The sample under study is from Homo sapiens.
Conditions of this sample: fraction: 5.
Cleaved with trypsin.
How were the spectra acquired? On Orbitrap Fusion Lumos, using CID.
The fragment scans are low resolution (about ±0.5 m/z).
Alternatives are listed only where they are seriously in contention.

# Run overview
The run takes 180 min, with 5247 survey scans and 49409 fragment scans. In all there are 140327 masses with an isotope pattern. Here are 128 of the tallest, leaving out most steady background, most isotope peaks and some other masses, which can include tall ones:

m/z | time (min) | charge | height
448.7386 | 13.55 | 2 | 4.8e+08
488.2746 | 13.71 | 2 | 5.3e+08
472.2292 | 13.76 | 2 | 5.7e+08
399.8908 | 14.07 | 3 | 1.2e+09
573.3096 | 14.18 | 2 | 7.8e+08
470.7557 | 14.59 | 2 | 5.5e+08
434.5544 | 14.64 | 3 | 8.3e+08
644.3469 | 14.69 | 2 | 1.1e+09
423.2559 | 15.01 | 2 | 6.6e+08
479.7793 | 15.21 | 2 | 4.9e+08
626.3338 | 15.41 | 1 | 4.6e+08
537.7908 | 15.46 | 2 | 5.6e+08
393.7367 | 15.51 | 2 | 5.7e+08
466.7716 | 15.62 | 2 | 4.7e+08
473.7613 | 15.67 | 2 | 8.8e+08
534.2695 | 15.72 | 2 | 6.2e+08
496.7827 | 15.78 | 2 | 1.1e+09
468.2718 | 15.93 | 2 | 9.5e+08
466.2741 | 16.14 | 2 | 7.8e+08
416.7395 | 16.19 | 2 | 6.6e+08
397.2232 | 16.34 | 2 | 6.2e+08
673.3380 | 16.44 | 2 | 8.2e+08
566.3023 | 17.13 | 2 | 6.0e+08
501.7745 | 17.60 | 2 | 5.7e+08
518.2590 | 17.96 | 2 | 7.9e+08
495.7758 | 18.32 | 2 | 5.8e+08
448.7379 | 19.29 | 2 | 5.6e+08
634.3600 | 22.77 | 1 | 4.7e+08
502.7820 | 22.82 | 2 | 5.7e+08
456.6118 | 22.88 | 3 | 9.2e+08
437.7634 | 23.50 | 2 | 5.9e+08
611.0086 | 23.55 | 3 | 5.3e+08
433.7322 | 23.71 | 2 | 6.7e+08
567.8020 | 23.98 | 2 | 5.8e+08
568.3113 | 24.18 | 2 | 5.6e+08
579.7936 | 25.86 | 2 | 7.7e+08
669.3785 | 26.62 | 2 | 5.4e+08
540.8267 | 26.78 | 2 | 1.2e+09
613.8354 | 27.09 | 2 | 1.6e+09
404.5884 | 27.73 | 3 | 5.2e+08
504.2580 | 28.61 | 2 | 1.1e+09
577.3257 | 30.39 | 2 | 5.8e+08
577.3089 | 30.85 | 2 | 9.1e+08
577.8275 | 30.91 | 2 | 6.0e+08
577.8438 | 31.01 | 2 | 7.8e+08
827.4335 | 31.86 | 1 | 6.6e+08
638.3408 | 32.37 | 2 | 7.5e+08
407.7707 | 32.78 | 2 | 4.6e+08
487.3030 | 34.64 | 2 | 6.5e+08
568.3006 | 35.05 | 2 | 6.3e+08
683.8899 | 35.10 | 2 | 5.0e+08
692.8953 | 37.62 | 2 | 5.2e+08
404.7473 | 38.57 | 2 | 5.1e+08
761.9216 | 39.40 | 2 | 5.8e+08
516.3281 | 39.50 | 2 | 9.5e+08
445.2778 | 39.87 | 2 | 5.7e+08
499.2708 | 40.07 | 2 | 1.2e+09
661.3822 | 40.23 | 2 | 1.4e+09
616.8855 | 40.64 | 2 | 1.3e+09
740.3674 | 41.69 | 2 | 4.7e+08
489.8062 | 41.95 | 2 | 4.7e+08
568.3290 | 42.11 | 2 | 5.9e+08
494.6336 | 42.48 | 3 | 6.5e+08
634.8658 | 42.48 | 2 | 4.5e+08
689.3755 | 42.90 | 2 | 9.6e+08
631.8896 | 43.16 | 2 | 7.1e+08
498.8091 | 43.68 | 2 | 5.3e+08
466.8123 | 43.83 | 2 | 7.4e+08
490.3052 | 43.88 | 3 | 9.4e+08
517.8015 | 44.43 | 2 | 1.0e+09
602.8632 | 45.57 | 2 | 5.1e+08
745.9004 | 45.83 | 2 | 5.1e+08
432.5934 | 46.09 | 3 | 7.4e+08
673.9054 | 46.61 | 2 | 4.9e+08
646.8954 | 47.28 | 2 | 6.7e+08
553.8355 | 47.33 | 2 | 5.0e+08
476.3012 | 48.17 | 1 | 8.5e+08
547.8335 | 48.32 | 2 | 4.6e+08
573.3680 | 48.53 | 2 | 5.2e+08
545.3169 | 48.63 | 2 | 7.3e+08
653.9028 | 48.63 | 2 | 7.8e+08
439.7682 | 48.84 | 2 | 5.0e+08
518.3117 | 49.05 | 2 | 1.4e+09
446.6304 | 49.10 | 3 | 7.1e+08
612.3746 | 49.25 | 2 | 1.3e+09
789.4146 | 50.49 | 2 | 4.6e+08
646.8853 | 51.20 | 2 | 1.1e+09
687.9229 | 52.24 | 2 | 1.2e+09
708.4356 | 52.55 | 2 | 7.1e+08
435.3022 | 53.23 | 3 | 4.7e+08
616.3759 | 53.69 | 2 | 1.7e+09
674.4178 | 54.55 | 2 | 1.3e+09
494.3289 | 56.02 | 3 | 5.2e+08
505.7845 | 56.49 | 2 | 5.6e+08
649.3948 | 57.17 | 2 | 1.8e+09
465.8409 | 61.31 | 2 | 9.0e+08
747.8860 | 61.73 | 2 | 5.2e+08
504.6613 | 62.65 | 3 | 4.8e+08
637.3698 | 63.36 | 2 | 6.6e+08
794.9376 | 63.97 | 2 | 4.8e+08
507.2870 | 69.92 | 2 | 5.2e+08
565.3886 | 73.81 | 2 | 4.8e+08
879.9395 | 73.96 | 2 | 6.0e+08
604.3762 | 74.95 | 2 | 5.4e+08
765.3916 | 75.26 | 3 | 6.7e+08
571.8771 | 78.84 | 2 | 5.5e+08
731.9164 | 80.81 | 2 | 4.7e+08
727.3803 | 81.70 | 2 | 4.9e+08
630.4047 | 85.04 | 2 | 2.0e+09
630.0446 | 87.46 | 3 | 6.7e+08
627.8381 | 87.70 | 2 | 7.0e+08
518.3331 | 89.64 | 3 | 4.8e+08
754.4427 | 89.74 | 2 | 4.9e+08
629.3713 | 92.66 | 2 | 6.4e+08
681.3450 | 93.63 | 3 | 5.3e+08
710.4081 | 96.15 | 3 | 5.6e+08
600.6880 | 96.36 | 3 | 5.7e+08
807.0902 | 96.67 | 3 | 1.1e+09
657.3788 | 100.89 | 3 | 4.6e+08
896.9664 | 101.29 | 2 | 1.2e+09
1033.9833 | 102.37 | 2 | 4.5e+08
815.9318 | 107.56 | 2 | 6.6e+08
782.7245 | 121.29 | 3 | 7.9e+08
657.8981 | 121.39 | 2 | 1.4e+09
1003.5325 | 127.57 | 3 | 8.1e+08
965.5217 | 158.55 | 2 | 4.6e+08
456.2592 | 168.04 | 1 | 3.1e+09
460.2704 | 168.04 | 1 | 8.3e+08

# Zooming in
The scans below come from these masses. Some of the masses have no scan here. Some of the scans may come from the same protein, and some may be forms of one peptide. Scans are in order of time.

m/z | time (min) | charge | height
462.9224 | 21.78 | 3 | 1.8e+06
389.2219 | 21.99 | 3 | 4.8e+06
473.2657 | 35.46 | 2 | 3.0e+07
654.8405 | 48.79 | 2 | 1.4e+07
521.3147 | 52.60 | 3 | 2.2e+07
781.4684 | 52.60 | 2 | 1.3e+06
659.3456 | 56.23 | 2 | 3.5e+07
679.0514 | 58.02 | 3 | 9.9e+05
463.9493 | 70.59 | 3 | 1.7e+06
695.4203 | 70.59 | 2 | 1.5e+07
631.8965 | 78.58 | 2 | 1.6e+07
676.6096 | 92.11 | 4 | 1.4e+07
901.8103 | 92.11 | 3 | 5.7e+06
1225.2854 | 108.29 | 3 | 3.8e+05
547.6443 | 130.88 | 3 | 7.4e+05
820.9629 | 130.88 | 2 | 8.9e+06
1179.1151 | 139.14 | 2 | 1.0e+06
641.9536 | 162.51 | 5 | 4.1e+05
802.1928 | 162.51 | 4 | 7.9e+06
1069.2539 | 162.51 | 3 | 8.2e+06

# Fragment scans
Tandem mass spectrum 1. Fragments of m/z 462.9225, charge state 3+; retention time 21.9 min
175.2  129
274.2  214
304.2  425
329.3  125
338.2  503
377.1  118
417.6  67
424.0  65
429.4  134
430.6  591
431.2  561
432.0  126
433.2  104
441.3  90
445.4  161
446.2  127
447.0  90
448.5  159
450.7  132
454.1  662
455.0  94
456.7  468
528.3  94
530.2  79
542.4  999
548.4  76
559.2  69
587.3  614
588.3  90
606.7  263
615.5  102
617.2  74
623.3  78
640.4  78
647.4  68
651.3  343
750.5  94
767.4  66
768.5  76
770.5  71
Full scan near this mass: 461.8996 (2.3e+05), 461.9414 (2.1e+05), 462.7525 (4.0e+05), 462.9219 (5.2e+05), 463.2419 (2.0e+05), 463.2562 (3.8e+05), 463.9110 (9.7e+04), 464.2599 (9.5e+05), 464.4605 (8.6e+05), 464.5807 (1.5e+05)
Peak labels:
| m/z | ion |
|---|---|
| 175.2 | y1 +R |
| 304.2 | y2 +E |
| 530.2 | y4 +PE |
| 617.2 | y5 +S |
| 430.6 | y7 2+ +EL |
| 528.3 | b3 +(tmt)-RAA |
| 329.3 | b4 2+ +E |
| 770.5 | b5 +L |
| 542.4 | b8 2+ +SPE |
| 606.7 | b9 2+ +E |
| 640.4 | b4-NH3 |
| 429.4 | b6 2+ or a2 |
Putative peptide: (tmt)-RAAELSPEER
ID confidence: near certain
Protein: RNA-binding E3 ubiquitin-protein ligase MEX3C (MEX3C, Q5U5Q3)

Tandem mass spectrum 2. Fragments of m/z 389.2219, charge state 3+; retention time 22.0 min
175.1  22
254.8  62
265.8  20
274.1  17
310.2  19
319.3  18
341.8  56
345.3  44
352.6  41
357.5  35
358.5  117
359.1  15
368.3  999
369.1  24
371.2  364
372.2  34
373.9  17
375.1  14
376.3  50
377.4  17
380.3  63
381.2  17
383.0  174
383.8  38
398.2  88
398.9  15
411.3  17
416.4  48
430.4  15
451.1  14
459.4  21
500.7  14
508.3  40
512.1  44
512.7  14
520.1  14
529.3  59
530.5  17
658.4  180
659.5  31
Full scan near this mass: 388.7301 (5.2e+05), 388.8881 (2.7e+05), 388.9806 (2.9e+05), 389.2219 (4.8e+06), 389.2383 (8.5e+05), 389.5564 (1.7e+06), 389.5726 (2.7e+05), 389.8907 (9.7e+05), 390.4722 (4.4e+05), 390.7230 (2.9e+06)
Peak labels:
| m/z | ion |
|---|---|
| 175.1 | y1 +R |
| 371.2 | y3 +PV |
| 508.3 | y4 +H |
| 254.8 | y4 2+ |
| 345.3 | b1 +(tmt)-N(deam) |
| 416.4 | b2 +A |
| 529.3 | b3 +I |
| 658.4 | b4 +E |
| 398.2 | b5 2+ or b2-H2O |
| 372.2 | y3 M+1 |
| 530.5 | b3 M+1 |
| 659.5 | b4 M+1 |
Putative peptide: (tmt)-N(deam)AIEHPVR
ID confidence: near certain
Protein: Transmembrane 9 superfamily member 2 (TM9SF2, Q99805)

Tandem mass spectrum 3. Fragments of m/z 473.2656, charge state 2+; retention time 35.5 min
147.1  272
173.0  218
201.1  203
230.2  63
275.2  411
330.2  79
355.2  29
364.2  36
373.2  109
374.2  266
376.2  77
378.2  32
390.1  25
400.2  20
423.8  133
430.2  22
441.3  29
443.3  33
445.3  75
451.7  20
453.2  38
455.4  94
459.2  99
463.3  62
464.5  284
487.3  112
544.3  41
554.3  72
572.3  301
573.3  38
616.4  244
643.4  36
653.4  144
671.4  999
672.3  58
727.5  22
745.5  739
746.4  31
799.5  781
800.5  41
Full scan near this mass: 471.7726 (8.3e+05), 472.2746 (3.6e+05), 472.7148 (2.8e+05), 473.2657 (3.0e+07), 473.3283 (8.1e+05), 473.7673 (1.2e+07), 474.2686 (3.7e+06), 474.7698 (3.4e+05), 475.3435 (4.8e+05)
Peak labels: no assignments
Putative peptide: unidentified

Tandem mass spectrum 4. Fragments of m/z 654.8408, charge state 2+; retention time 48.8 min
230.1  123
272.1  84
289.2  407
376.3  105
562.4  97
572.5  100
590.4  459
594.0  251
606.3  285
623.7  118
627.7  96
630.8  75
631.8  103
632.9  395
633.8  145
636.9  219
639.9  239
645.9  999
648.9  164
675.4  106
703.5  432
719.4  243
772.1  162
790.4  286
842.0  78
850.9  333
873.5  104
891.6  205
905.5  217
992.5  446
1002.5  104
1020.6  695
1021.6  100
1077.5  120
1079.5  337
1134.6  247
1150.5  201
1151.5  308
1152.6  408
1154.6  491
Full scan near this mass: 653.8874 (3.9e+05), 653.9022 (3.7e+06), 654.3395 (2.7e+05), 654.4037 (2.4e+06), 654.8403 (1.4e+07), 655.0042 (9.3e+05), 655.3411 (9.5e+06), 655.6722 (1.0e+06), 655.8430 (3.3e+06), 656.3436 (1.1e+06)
Peak labels:
| m/z | ion |
|---|---|
| 289.2 | y3 +GGR |
| 606.3 | y6 +STE |
| 719.4 | y7 +L |
| 905.5 | y8 +W |
| 992.5 | y9 +S |
| 590.4 | b3 +(tmt)-SSW |
| 703.5 | b4 +L |
| 790.4 | b5 +S |
| 891.6 | b6 +T |
| 1020.6 | b7 +E |
| 1077.5 | b8 +G |
| 1134.6 | b9 +G |
| 272.1 | y3-NH3 |
| 572.5 | b3-H2O |
| 873.5 | b6-H2O |
| 1002.5 | b7-H2O |
| 376.3 | a2 |
| 562.4 | a3 |
| 675.4 | a4 |
| 645.9 | parent-H2O 2+ |
| 1021.6 | b7 M+1 |
Putative peptide: (tmt)-SSWLSTEGGR
ID confidence: near certain
Protein: Rab11 family-interacting protein 5 (RAB11FIP5, Q9BXF6)

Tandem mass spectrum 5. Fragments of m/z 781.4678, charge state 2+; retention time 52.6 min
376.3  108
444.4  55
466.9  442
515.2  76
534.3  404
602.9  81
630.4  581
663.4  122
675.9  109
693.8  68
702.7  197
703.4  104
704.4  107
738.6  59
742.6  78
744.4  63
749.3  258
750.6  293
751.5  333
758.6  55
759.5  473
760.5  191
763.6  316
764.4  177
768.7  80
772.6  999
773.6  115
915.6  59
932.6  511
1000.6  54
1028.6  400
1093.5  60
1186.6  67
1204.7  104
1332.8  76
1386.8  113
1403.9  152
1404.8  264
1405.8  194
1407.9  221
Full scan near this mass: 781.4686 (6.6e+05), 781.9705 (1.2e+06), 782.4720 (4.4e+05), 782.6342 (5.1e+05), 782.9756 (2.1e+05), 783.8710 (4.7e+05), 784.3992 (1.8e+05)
Peak labels:
| m/z | ion |
|---|---|
| 376.3 | y1 +K(tmt) |
| 534.3 | y3 +GT |
| 663.4 | y4 +E |
| 932.6 | y6 +RL |
| 466.9 | y6 2+ |
| 444.4 | b2 +(tmt)-TL |
| 630.4 | b4 +AD |
| 1028.6 | b7 +RLE |
| 1186.6 | b9 +GT |
| 759.5 | y5-NH3 |
| 915.6 | y6-NH3 |
| 1000.6 | a7 |
| 772.6 | parent-H2O 2+ |
| 760.5 | y5-NH3 M+1 |
Putative peptide: (tmt)-TLADRLEGTK(tmt)
ID confidence: near certain
Protein: Ribosomal oxygenase 2 (RIOX2, Q8IUF8)

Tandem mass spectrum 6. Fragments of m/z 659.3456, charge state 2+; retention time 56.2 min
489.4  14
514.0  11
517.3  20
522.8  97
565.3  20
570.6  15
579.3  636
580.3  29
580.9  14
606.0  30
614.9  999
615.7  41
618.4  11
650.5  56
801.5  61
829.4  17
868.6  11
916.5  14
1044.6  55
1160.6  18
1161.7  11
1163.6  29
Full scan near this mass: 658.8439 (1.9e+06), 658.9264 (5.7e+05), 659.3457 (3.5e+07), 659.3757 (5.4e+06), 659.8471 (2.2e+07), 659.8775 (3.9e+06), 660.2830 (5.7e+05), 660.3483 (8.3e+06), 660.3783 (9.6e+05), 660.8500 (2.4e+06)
Peak labels:
| m/z | ion |
|---|---|
| 801.5 | b5 |
| 916.5 | b6 +D |
| 1044.6 | b7 +Q |
| 522.8 | b7 2+ |
| 650.5 | parent-H2O 2+ |
Putative peptide: (tmt)-SQENIDQLAA
ID confidence: very likely
Protein: Histone PARylation factor 1 (HPF1, Q9NWY4)

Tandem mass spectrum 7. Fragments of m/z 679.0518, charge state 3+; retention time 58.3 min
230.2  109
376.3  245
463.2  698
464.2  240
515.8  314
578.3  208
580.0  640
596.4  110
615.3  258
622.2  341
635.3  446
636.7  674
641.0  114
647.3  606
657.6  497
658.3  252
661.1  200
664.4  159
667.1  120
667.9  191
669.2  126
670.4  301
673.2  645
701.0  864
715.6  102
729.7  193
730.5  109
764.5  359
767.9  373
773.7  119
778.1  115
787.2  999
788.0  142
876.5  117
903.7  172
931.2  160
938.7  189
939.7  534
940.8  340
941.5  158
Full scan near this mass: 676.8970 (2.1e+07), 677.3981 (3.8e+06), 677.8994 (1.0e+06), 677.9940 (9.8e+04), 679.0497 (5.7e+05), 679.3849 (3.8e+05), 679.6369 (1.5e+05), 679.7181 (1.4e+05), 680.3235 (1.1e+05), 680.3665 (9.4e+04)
Peak labels:
| m/z | ion |
|---|---|
| 376.3 | y1 +K(tmt) |
| 463.2 | y2 +S |
| 578.3 | y3 +N(deam) |
| 635.3 | y4 +G |
| 764.5 | y5 +E |
| 661.1 | y9 2+ |
| 715.6 | b2 +(tmt)-QK(tmt) |
| 515.8 | b4 2+ +WE |
| 580.0 | b5 2+ +Q |
| 636.7 | b6 2+ +I |
| 701.0 | b7 2+ +E |
| 729.7 | b8 2+ +G |
| 787.2 | b9 2+ +N(deam) |
| 778.1 | b9-H2O 2+ |
| 673.2 | parent-H2O 3+ |
| 464.2 | y2 M+1 |
Putative peptide: (tmt)-QK(tmt)WEQIEGN(deam)SK(tmt)
ID confidence: near certain
Protein: Polypeptide N-acetylgalactosaminyltransferase 2 (GALNT2, Q10471)

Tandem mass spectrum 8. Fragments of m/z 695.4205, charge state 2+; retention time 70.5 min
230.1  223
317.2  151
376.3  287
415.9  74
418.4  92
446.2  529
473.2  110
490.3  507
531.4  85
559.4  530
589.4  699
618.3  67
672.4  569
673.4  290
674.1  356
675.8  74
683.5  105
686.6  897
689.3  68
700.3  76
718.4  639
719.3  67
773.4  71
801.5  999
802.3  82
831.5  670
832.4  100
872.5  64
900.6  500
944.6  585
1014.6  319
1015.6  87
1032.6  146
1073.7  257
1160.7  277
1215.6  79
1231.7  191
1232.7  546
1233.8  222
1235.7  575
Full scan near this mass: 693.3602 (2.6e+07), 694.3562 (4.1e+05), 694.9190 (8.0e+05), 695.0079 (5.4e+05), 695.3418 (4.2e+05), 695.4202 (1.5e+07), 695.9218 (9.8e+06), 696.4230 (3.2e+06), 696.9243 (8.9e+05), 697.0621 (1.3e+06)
Peak labels:
| m/z | ion |
|---|---|
| 376.3 | y1 +K(tmt) |
| 490.3 | y2 +N |
| 589.4 | y3 +V |
| 718.4 | y4 +E |
| 831.5 | y5 +L |
| 944.6 | y6 +L |
| 1073.7 | y7 +E |
| 317.2 | b1 +(tmt)-S |
| 446.2 | b2 +E |
| 559.4 | b3 +L |
| 672.4 | b4 +L |
| 801.5 | b5 +E |
| 900.6 | b6 +V |
| 1014.6 | b7 +N |
| 700.3 | y4-H2O |
| 418.4 | a2 |
| 531.4 | a3 |
| 773.4 | a5 |
| 872.5 | a6 |
| 473.2 | y2-NH3 or y6 2+ |
| 686.6 | parent-H2O 2+ |
| 673.4 | b4 M+1 |
| 719.3 | y4 M+1 |
| 802.3 | b5 M+1 |
| 832.4 | y5 M+1 |
| 1015.6 | b7 M+1 |
Putative peptide: (tmt)-SELLEVNK(tmt)
ID confidence: near certain
Protein: TNFAIP3-interacting protein 1 (TNIP1, Q15025)

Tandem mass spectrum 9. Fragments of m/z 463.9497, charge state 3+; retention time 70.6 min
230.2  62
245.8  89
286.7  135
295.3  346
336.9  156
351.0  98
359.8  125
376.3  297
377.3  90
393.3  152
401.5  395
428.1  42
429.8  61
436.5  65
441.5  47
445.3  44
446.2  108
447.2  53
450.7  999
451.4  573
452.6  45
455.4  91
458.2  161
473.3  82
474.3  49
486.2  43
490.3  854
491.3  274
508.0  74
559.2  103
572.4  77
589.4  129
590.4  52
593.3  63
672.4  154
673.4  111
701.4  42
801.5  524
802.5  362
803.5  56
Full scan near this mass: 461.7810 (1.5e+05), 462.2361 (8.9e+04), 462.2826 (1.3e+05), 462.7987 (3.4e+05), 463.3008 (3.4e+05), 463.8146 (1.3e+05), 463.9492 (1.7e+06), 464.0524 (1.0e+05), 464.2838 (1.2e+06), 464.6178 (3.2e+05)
Same neutral mass as scan 8, in a different charge state and at about the same time. The peaks in common include that scan's b2, b3, b4, b5, y1, y2 and y3.
Peak labels:
| m/z | ion |
|---|---|
| 376.3 | y1 +K(tmt) |
| 490.3 | y2 +N |
| 245.8 | y2 2+ |
| 589.4 | y3 +V |
| 295.3 | y3 2+ |
| 359.8 | y4 2+ +E |
| 446.2 | b2 +(tmt)-SE |
| 559.2 | b3 +L |
| 672.4 | b4 +L |
| 336.9 | b4 2+ |
| 801.5 | b5 +E |
| 401.5 | b5 2+ |
| 450.7 | b6 2+ +V |
| 508.0 | b7 2+ +N |
| 572.4 | y3-NH3 |
| 701.4 | y4-NH3 |
| 458.2 | parent-H2O 3+ |
| 377.3 | y1 M+1 |
| 491.3 | y2 M+1 |
| 590.4 | y3 M+1 |
Putative peptide: (tmt)-SELLEVNK(tmt)
ID confidence: near certain
Protein: TNFAIP3-interacting protein 1 (TNIP1, Q15025)

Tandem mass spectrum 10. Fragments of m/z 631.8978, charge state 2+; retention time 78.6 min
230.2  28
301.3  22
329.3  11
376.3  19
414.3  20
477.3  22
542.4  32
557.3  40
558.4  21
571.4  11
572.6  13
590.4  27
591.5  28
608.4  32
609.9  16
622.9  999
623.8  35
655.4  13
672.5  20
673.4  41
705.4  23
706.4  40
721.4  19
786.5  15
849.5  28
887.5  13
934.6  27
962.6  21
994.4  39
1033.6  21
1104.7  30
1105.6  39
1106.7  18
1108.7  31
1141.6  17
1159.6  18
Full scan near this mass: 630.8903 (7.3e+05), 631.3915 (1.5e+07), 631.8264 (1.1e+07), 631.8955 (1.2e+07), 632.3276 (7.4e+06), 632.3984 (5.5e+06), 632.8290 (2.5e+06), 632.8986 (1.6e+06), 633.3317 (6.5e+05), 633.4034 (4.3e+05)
Peak labels:
| m/z | ion |
|---|---|
| 376.3 | y1 +K(tmt) |
| 477.3 | y2 +T |
| 608.4 | y3 +M |
| 849.5 | y5 +QL |
| 962.6 | y6 +L |
| 301.3 | b1 +(tmt)-A |
| 414.3 | b2 +L |
| 542.4 | b3 +Q |
| 655.4 | b4 +L |
| 786.5 | b5 +M |
| 590.4 | y3-H2O |
| 591.5 | y3-NH3 |
| 622.9 | parent-H2O 2+ |
Putative peptide: (tmt)-ALQLMTK(tmt)
ID confidence: near certain
Protein: Probable tRNA(His) guanylyltransferase (THG1L, Q9NWX6)

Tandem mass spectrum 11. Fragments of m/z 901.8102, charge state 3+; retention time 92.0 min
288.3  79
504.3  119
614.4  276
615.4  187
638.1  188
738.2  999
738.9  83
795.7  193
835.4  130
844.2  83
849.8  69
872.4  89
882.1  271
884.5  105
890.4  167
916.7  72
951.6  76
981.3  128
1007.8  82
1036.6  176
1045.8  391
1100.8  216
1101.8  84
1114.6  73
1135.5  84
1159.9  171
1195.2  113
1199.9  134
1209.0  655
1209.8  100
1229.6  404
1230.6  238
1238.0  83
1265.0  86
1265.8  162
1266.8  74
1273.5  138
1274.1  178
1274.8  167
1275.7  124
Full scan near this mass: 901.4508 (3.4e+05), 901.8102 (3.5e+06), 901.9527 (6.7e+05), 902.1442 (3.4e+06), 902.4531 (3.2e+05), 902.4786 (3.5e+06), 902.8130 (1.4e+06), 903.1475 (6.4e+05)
Peak labels:
| m/z | ion |
|---|---|
| 288.3 | y2 +IR |
| 504.3 | y4 +SE |
| 1274.8 | y9 |
| 638.1 | y9 2+ |
| 738.2 | y11 2+ +AE |
| 795.7 | y12 2+ +D |
| 916.7 | y14 2+ +LE |
| 981.3 | y15 2+ +E |
| 1045.8 | y16 2+ +E |
| 1159.9 | y18 2+ +LD |
| 614.4 | b3 +(tmt)-RLD |
| 872.4 | b5 +EE |
| 1114.6 | b7 +LE |
| 1229.6 | b8 +D |
| 1007.8 | b13 2+ |
| 1100.8 | b15 2+ +GE |
| 1209.0 | b17 2+ +SE |
| 1199.9 | b17-H2O 2+ |
| 1230.6 | b8 M+1 |
| 1275.7 | y9 M+1 |
Putative peptide: (tmt)-RLDEELEDAEK(tmt)NLGESEIR
ID confidence: near certain
Protein: 26S proteasome non-ATPase regulatory subunit 6 (PSMD6, Q15008)

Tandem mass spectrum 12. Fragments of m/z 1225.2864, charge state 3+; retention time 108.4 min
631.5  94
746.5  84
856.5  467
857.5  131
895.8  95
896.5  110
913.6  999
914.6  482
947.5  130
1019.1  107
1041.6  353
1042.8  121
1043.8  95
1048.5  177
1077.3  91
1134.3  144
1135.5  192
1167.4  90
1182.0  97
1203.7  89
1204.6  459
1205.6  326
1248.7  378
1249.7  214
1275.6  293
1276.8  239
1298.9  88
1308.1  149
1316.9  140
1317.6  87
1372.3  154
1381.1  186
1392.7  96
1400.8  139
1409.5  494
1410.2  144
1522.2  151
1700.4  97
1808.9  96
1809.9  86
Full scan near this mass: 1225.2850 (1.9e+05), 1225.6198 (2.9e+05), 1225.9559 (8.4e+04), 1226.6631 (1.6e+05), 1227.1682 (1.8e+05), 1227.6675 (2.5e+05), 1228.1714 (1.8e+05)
Peak labels:
| m/z | ion |
|---|---|
| 631.5 | y5 |
| 856.5 | y8 +PGA |
| 913.6 | y9 +G |
| 1041.6 | y10 +Q |
| 1204.6 | y11 +Y |
| 1275.6 | y12 +A |
| 746.5 | b5 |
| 947.5 | b7 +SN |
| 1048.5 | b8 +T |
| 1135.5 | b9 +S |
| 1248.7 | b10 +L |
| 1392.7 | b12 +GS |
| 1808.9 | b16 |
| 1316.9 | b25 2+ |
| 1381.1 | b26 2+ +Q |
| 1409.5 | b27 2+ +G |
| 1522.2 | b30 2+ +PGA |
| 896.5 | y9-NH3 |
| 1134.3 | b22-H2O 2+ |
| 1308.1 | b25-H2O 2+ or b25-NH3 2+ |
| 857.5 | y8 M+1 |
| 914.6 | y9 M+1 |
| 1042.8 | y10 M+1 |
| 1205.6 | y11 M+1 |
| 1249.7 | b10 M+1 |
| 1276.8 | y12 M+1 |
| 1809.9 | b16 M+1 |
Putative peptide: (tmt)-SSLTQSNTSLGSDSTLSSASGSLAYQGPGAELLTR isolated at M+1
ID confidence: very likely
Protein: Rab11 family-interacting protein 5 (RAB11FIP5, Q9BXF6)

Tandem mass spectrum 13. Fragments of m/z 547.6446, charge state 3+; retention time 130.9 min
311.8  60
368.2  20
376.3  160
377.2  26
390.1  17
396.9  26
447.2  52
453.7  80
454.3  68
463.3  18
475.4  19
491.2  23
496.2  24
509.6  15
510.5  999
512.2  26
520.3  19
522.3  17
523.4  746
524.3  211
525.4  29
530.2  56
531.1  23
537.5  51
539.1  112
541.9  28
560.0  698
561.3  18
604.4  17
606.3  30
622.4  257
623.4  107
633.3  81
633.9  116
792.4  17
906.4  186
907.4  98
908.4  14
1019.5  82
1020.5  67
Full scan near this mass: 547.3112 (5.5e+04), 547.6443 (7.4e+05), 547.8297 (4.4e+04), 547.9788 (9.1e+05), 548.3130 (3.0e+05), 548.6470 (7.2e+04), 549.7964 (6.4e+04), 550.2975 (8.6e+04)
Peak labels:
| m/z | ion |
|---|---|
| 376.3 | y1 +K(tmt) |
| 523.4 | y2 +F |
| 622.4 | y3 +V |
| 311.8 | y3 2+ |
| 368.2 | y4 2+ +L |
| 491.2 | b3 +(tmt)-GGF |
| 606.3 | b4 +D |
| 792.4 | b5 +W |
| 396.9 | b5 2+ |
| 906.4 | b6 +N |
| 453.7 | b6 2+ |
| 1019.5 | b7 +L |
| 510.5 | b7 2+ |
| 560.0 | b8 2+ +V |
| 633.3 | b9 2+ +F |
| 541.9 | parent-H2O 3+ |
| 377.2 | y1 M+1 |
| 524.3 | y2 M+1 |
| 623.4 | y3 M+1 |
| 907.4 | b6 M+1 |
| 1020.5 | b7 M+1 |
Putative peptide: (tmt)-GGFDWNLVFK(tmt)
ID confidence: near certain
Protein: Polypeptide N-acetylgalactosaminyltransferase 2 (GALNT2, Q10471)

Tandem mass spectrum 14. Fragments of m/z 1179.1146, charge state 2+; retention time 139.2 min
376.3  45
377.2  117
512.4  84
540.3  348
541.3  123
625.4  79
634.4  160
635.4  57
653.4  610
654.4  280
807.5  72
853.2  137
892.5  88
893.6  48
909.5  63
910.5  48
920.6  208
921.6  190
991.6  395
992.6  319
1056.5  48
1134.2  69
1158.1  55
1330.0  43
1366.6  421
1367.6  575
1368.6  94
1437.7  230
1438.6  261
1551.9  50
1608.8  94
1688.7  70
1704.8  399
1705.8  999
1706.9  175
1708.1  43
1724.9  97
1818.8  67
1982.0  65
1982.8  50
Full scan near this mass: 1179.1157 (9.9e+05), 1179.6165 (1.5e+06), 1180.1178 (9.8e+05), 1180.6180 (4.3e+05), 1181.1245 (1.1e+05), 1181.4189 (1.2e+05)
Peak labels:
| m/z | ion |
|---|---|
| 376.3 | y1 +K(tmt) |
| 634.4 | y3 +EE |
| 1056.5 | y6 +FC(cam)D |
| 1366.6 | y9 +PVN |
| 1437.7 | y10 +A |
| 1704.8 | y13 +PGL |
| 853.2 | y13 2+ |
| 377.2 | b1 +(tmt)-F |
| 540.3 | b2 +Y |
| 653.4 | b3 +L |
| 807.5 | b5 +PG |
| 920.6 | b6 +L |
| 991.6 | b7 +A |
| 1608.8 | b12 |
| 1982.0 | b15 +DEE |
| 1705.8 | b13-H2O |
| 512.4 | a2 |
| 625.4 | a3 |
| 892.5 | a6 |
| 541.3 | b2 M+1 |
| 654.4 | b3 M+1 |
| 992.6 | b7 M+1 |
| 1982.8 | b15 M+1 |
Putative peptide: (tmt)-FYLPGLAPVNFC(cam)DEEK(tmt)
ID confidence: near certain
Protein: Transmembrane 9 superfamily member 2 (TM9SF2, Q99805)

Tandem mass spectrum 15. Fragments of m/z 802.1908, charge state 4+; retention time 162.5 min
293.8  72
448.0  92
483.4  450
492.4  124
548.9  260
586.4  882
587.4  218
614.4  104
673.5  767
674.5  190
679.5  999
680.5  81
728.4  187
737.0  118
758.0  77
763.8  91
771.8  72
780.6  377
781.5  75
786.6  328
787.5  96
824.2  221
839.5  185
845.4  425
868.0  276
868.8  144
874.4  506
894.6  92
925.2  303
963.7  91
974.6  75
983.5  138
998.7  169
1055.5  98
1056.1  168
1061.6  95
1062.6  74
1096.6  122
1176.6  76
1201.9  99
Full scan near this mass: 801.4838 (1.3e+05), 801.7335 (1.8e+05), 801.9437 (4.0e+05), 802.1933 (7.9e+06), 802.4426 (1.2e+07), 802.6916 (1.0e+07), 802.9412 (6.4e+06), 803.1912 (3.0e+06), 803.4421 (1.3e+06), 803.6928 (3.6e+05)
Peak labels:
| m/z | ion |
|---|---|
| 586.4 | y3 +PIK(tmt) |
| 293.8 | y3 2+ |
| 673.5 | y4 +S |
| 786.6 | y5 +I |
| 824.2 | y13 2+ |
| 925.2 | y15 2+ +DS |
| 998.7 | y16 2+ +F |
| 1055.5 | y17 2+ +N |
| 614.4 | b4 |
| 728.4 | b6 +GG |
| 983.5 | b9 +PSA |
| 492.4 | b9 2+ |
| 1096.6 | b10 +L |
| 548.9 | b10 2+ |
| 679.5 | b12 2+ +NF |
| 737.0 | b13 2+ +D |
| 780.6 | b14 2+ +S |
| 894.6 | b8-H2O |
| 963.7 | b18-H2O 2+ |
| 587.4 | y3 M+1 |
| 674.5 | y4 M+1 |
| 787.5 | y5 M+1 |
Putative peptide: (tmt)-LEAAGGPSALNFDSPSSLFESLISPIK(tmt)
ID confidence: very likely
Protein: Ribosomal oxygenase 2 (RIOX2, Q8IUF8)

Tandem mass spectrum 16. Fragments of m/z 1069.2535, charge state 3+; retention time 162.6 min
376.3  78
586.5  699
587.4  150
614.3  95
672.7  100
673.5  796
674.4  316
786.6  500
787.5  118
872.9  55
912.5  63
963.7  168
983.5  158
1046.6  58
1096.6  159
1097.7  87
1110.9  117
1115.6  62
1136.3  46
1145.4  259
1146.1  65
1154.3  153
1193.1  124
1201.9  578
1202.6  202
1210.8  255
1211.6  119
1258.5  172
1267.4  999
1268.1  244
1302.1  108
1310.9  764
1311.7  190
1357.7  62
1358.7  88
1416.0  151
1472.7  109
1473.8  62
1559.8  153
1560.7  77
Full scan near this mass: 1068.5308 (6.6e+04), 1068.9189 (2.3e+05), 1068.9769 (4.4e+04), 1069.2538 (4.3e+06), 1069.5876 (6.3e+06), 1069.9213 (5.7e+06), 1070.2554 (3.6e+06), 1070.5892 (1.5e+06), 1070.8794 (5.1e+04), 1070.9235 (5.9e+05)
The same neutral mass as scan 15, in a different charge state and at about the same time. Shared peaks include scan 15's b4, b9, b10, y3, y4 and y5.
Peak labels:
| m/z | ion |
|---|---|
| 376.3 | y1 +K(tmt) |
| 586.5 | y3 +PI |
| 673.5 | y4 +S |
| 786.6 | y5 +I |
| 1115.6 | y8 +ESL |
| 1268.1 | y22 2+ |
| 614.3 | b4 |
| 912.5 | b8 |
| 983.5 | b9 +A |
| 1096.6 | b10 +L |
| 1357.7 | b12 +NF |
| 1472.7 | b13 +D |
| 1559.8 | b14 +S |
| 872.9 | b16 2+ +PS |
| 1110.9 | b20 2+ |
| 1154.3 | b21 2+ +S |
| 1267.4 | b23 2+ +LI |
| 1310.9 | b24 2+ +S |
| 1416.0 | b26 2+ +PI |
| 963.7 | b18-H2O 2+ |
| 1201.9 | b22-H2O 2+ |
| 1210.8 | b11 or b22 2+ |
| 587.4 | y3 M+1 |
| 674.4 | y4 M+1 |
| 787.5 | y5 M+1 |
| 1473.8 | b13 M+1 |
| 1560.7 | b14 M+1 |
Putative peptide: (tmt)-LEAAGGPSALNFDSPSSLFESLISPIK(tmt)
ID confidence: near certain
Protein: Ribosomal oxygenase 2 (RIOX2, Q8IUF8)

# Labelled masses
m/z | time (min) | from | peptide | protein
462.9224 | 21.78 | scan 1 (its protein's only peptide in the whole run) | (tmt)-RAAELSPEER | MEX3C (rests on one peptide)
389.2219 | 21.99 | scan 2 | (tmt)-N(deam)AIEHPVR | TM9SF2
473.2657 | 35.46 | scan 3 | unassigned | -
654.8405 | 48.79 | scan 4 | (tmt)-SSWLSTEGGR | RAB11FIP5
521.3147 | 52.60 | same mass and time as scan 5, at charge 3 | (tmt)-TLADRLEGTK(tmt) | RIOX2
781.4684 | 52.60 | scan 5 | (tmt)-TLADRLEGTK(tmt) | RIOX2
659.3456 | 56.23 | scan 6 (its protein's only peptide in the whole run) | (tmt)-SQENIDQLAA | HPF1 (rests on one peptide)
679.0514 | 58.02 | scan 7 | (tmt)-QK(tmt)WEQIEGN(deam)SK(tmt) | GALNT2
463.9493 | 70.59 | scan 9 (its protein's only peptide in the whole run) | (tmt)-SELLEVNK(tmt) | TNIP1 (rests on one peptide)
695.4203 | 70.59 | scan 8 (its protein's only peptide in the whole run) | (tmt)-SELLEVNK(tmt) | TNIP1 (rests on one peptide)
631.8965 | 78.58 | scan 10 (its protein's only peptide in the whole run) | (tmt)-ALQLMTK(tmt) | THG1L (rests on one peptide)
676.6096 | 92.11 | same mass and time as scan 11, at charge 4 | (tmt)-RLDEELEDAEK(tmt)NLGESEIR | PSMD6
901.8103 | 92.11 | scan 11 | (tmt)-RLDEELEDAEK(tmt)NLGESEIR | PSMD6
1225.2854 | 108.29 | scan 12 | (tmt)-SSLTQSNTSLGSDSTLSSASGSLAYQGPGAELLTR isolated at M+1 | RAB11FIP5
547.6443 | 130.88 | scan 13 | (tmt)-GGFDWNLVFK(tmt) | GALNT2
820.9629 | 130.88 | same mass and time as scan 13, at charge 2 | (tmt)-GGFDWNLVFK(tmt) | GALNT2
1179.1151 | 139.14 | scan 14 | (tmt)-FYLPGLAPVNFC(cam)DEEK(tmt) | TM9SF2
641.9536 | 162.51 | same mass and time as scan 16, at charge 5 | (tmt)-LEAAGGPSALNFDSPSSLFESLISPIK(tmt) | RIOX2
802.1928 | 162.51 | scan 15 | (tmt)-LEAAGGPSALNFDSPSSLFESLISPIK(tmt) | RIOX2
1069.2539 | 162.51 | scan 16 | (tmt)-LEAAGGPSALNFDSPSSLFESLISPIK(tmt) | RIOX2

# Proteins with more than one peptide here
- Scans 2 and 14: 2 peptides of Transmembrane 9 superfamily member 2 (TM9SF2, Q99805). These scans cover residues 36-51 and 496-503 of its 663 residues.
- Scans 4 and 12: 2 peptides of Rab11 family-interacting protein 5 (RAB11FIP5, Q9BXF6). These scans cover residues 243-277 and 282-291 of its 653 residues.
- Scans 5, 15 and 16: 2 peptides of Ribosomal oxygenase 2 (RIOX2, Q8IUF8). These scans cover residues 24-50 and 314-323 of its 465 residues.
- Scans 7 and 13: 2 peptides of Polypeptide N-acetylgalactosaminyltransferase 2 (GALNT2, Q10471). These scans cover residues 272-281 and 520-530 of its 571 residues.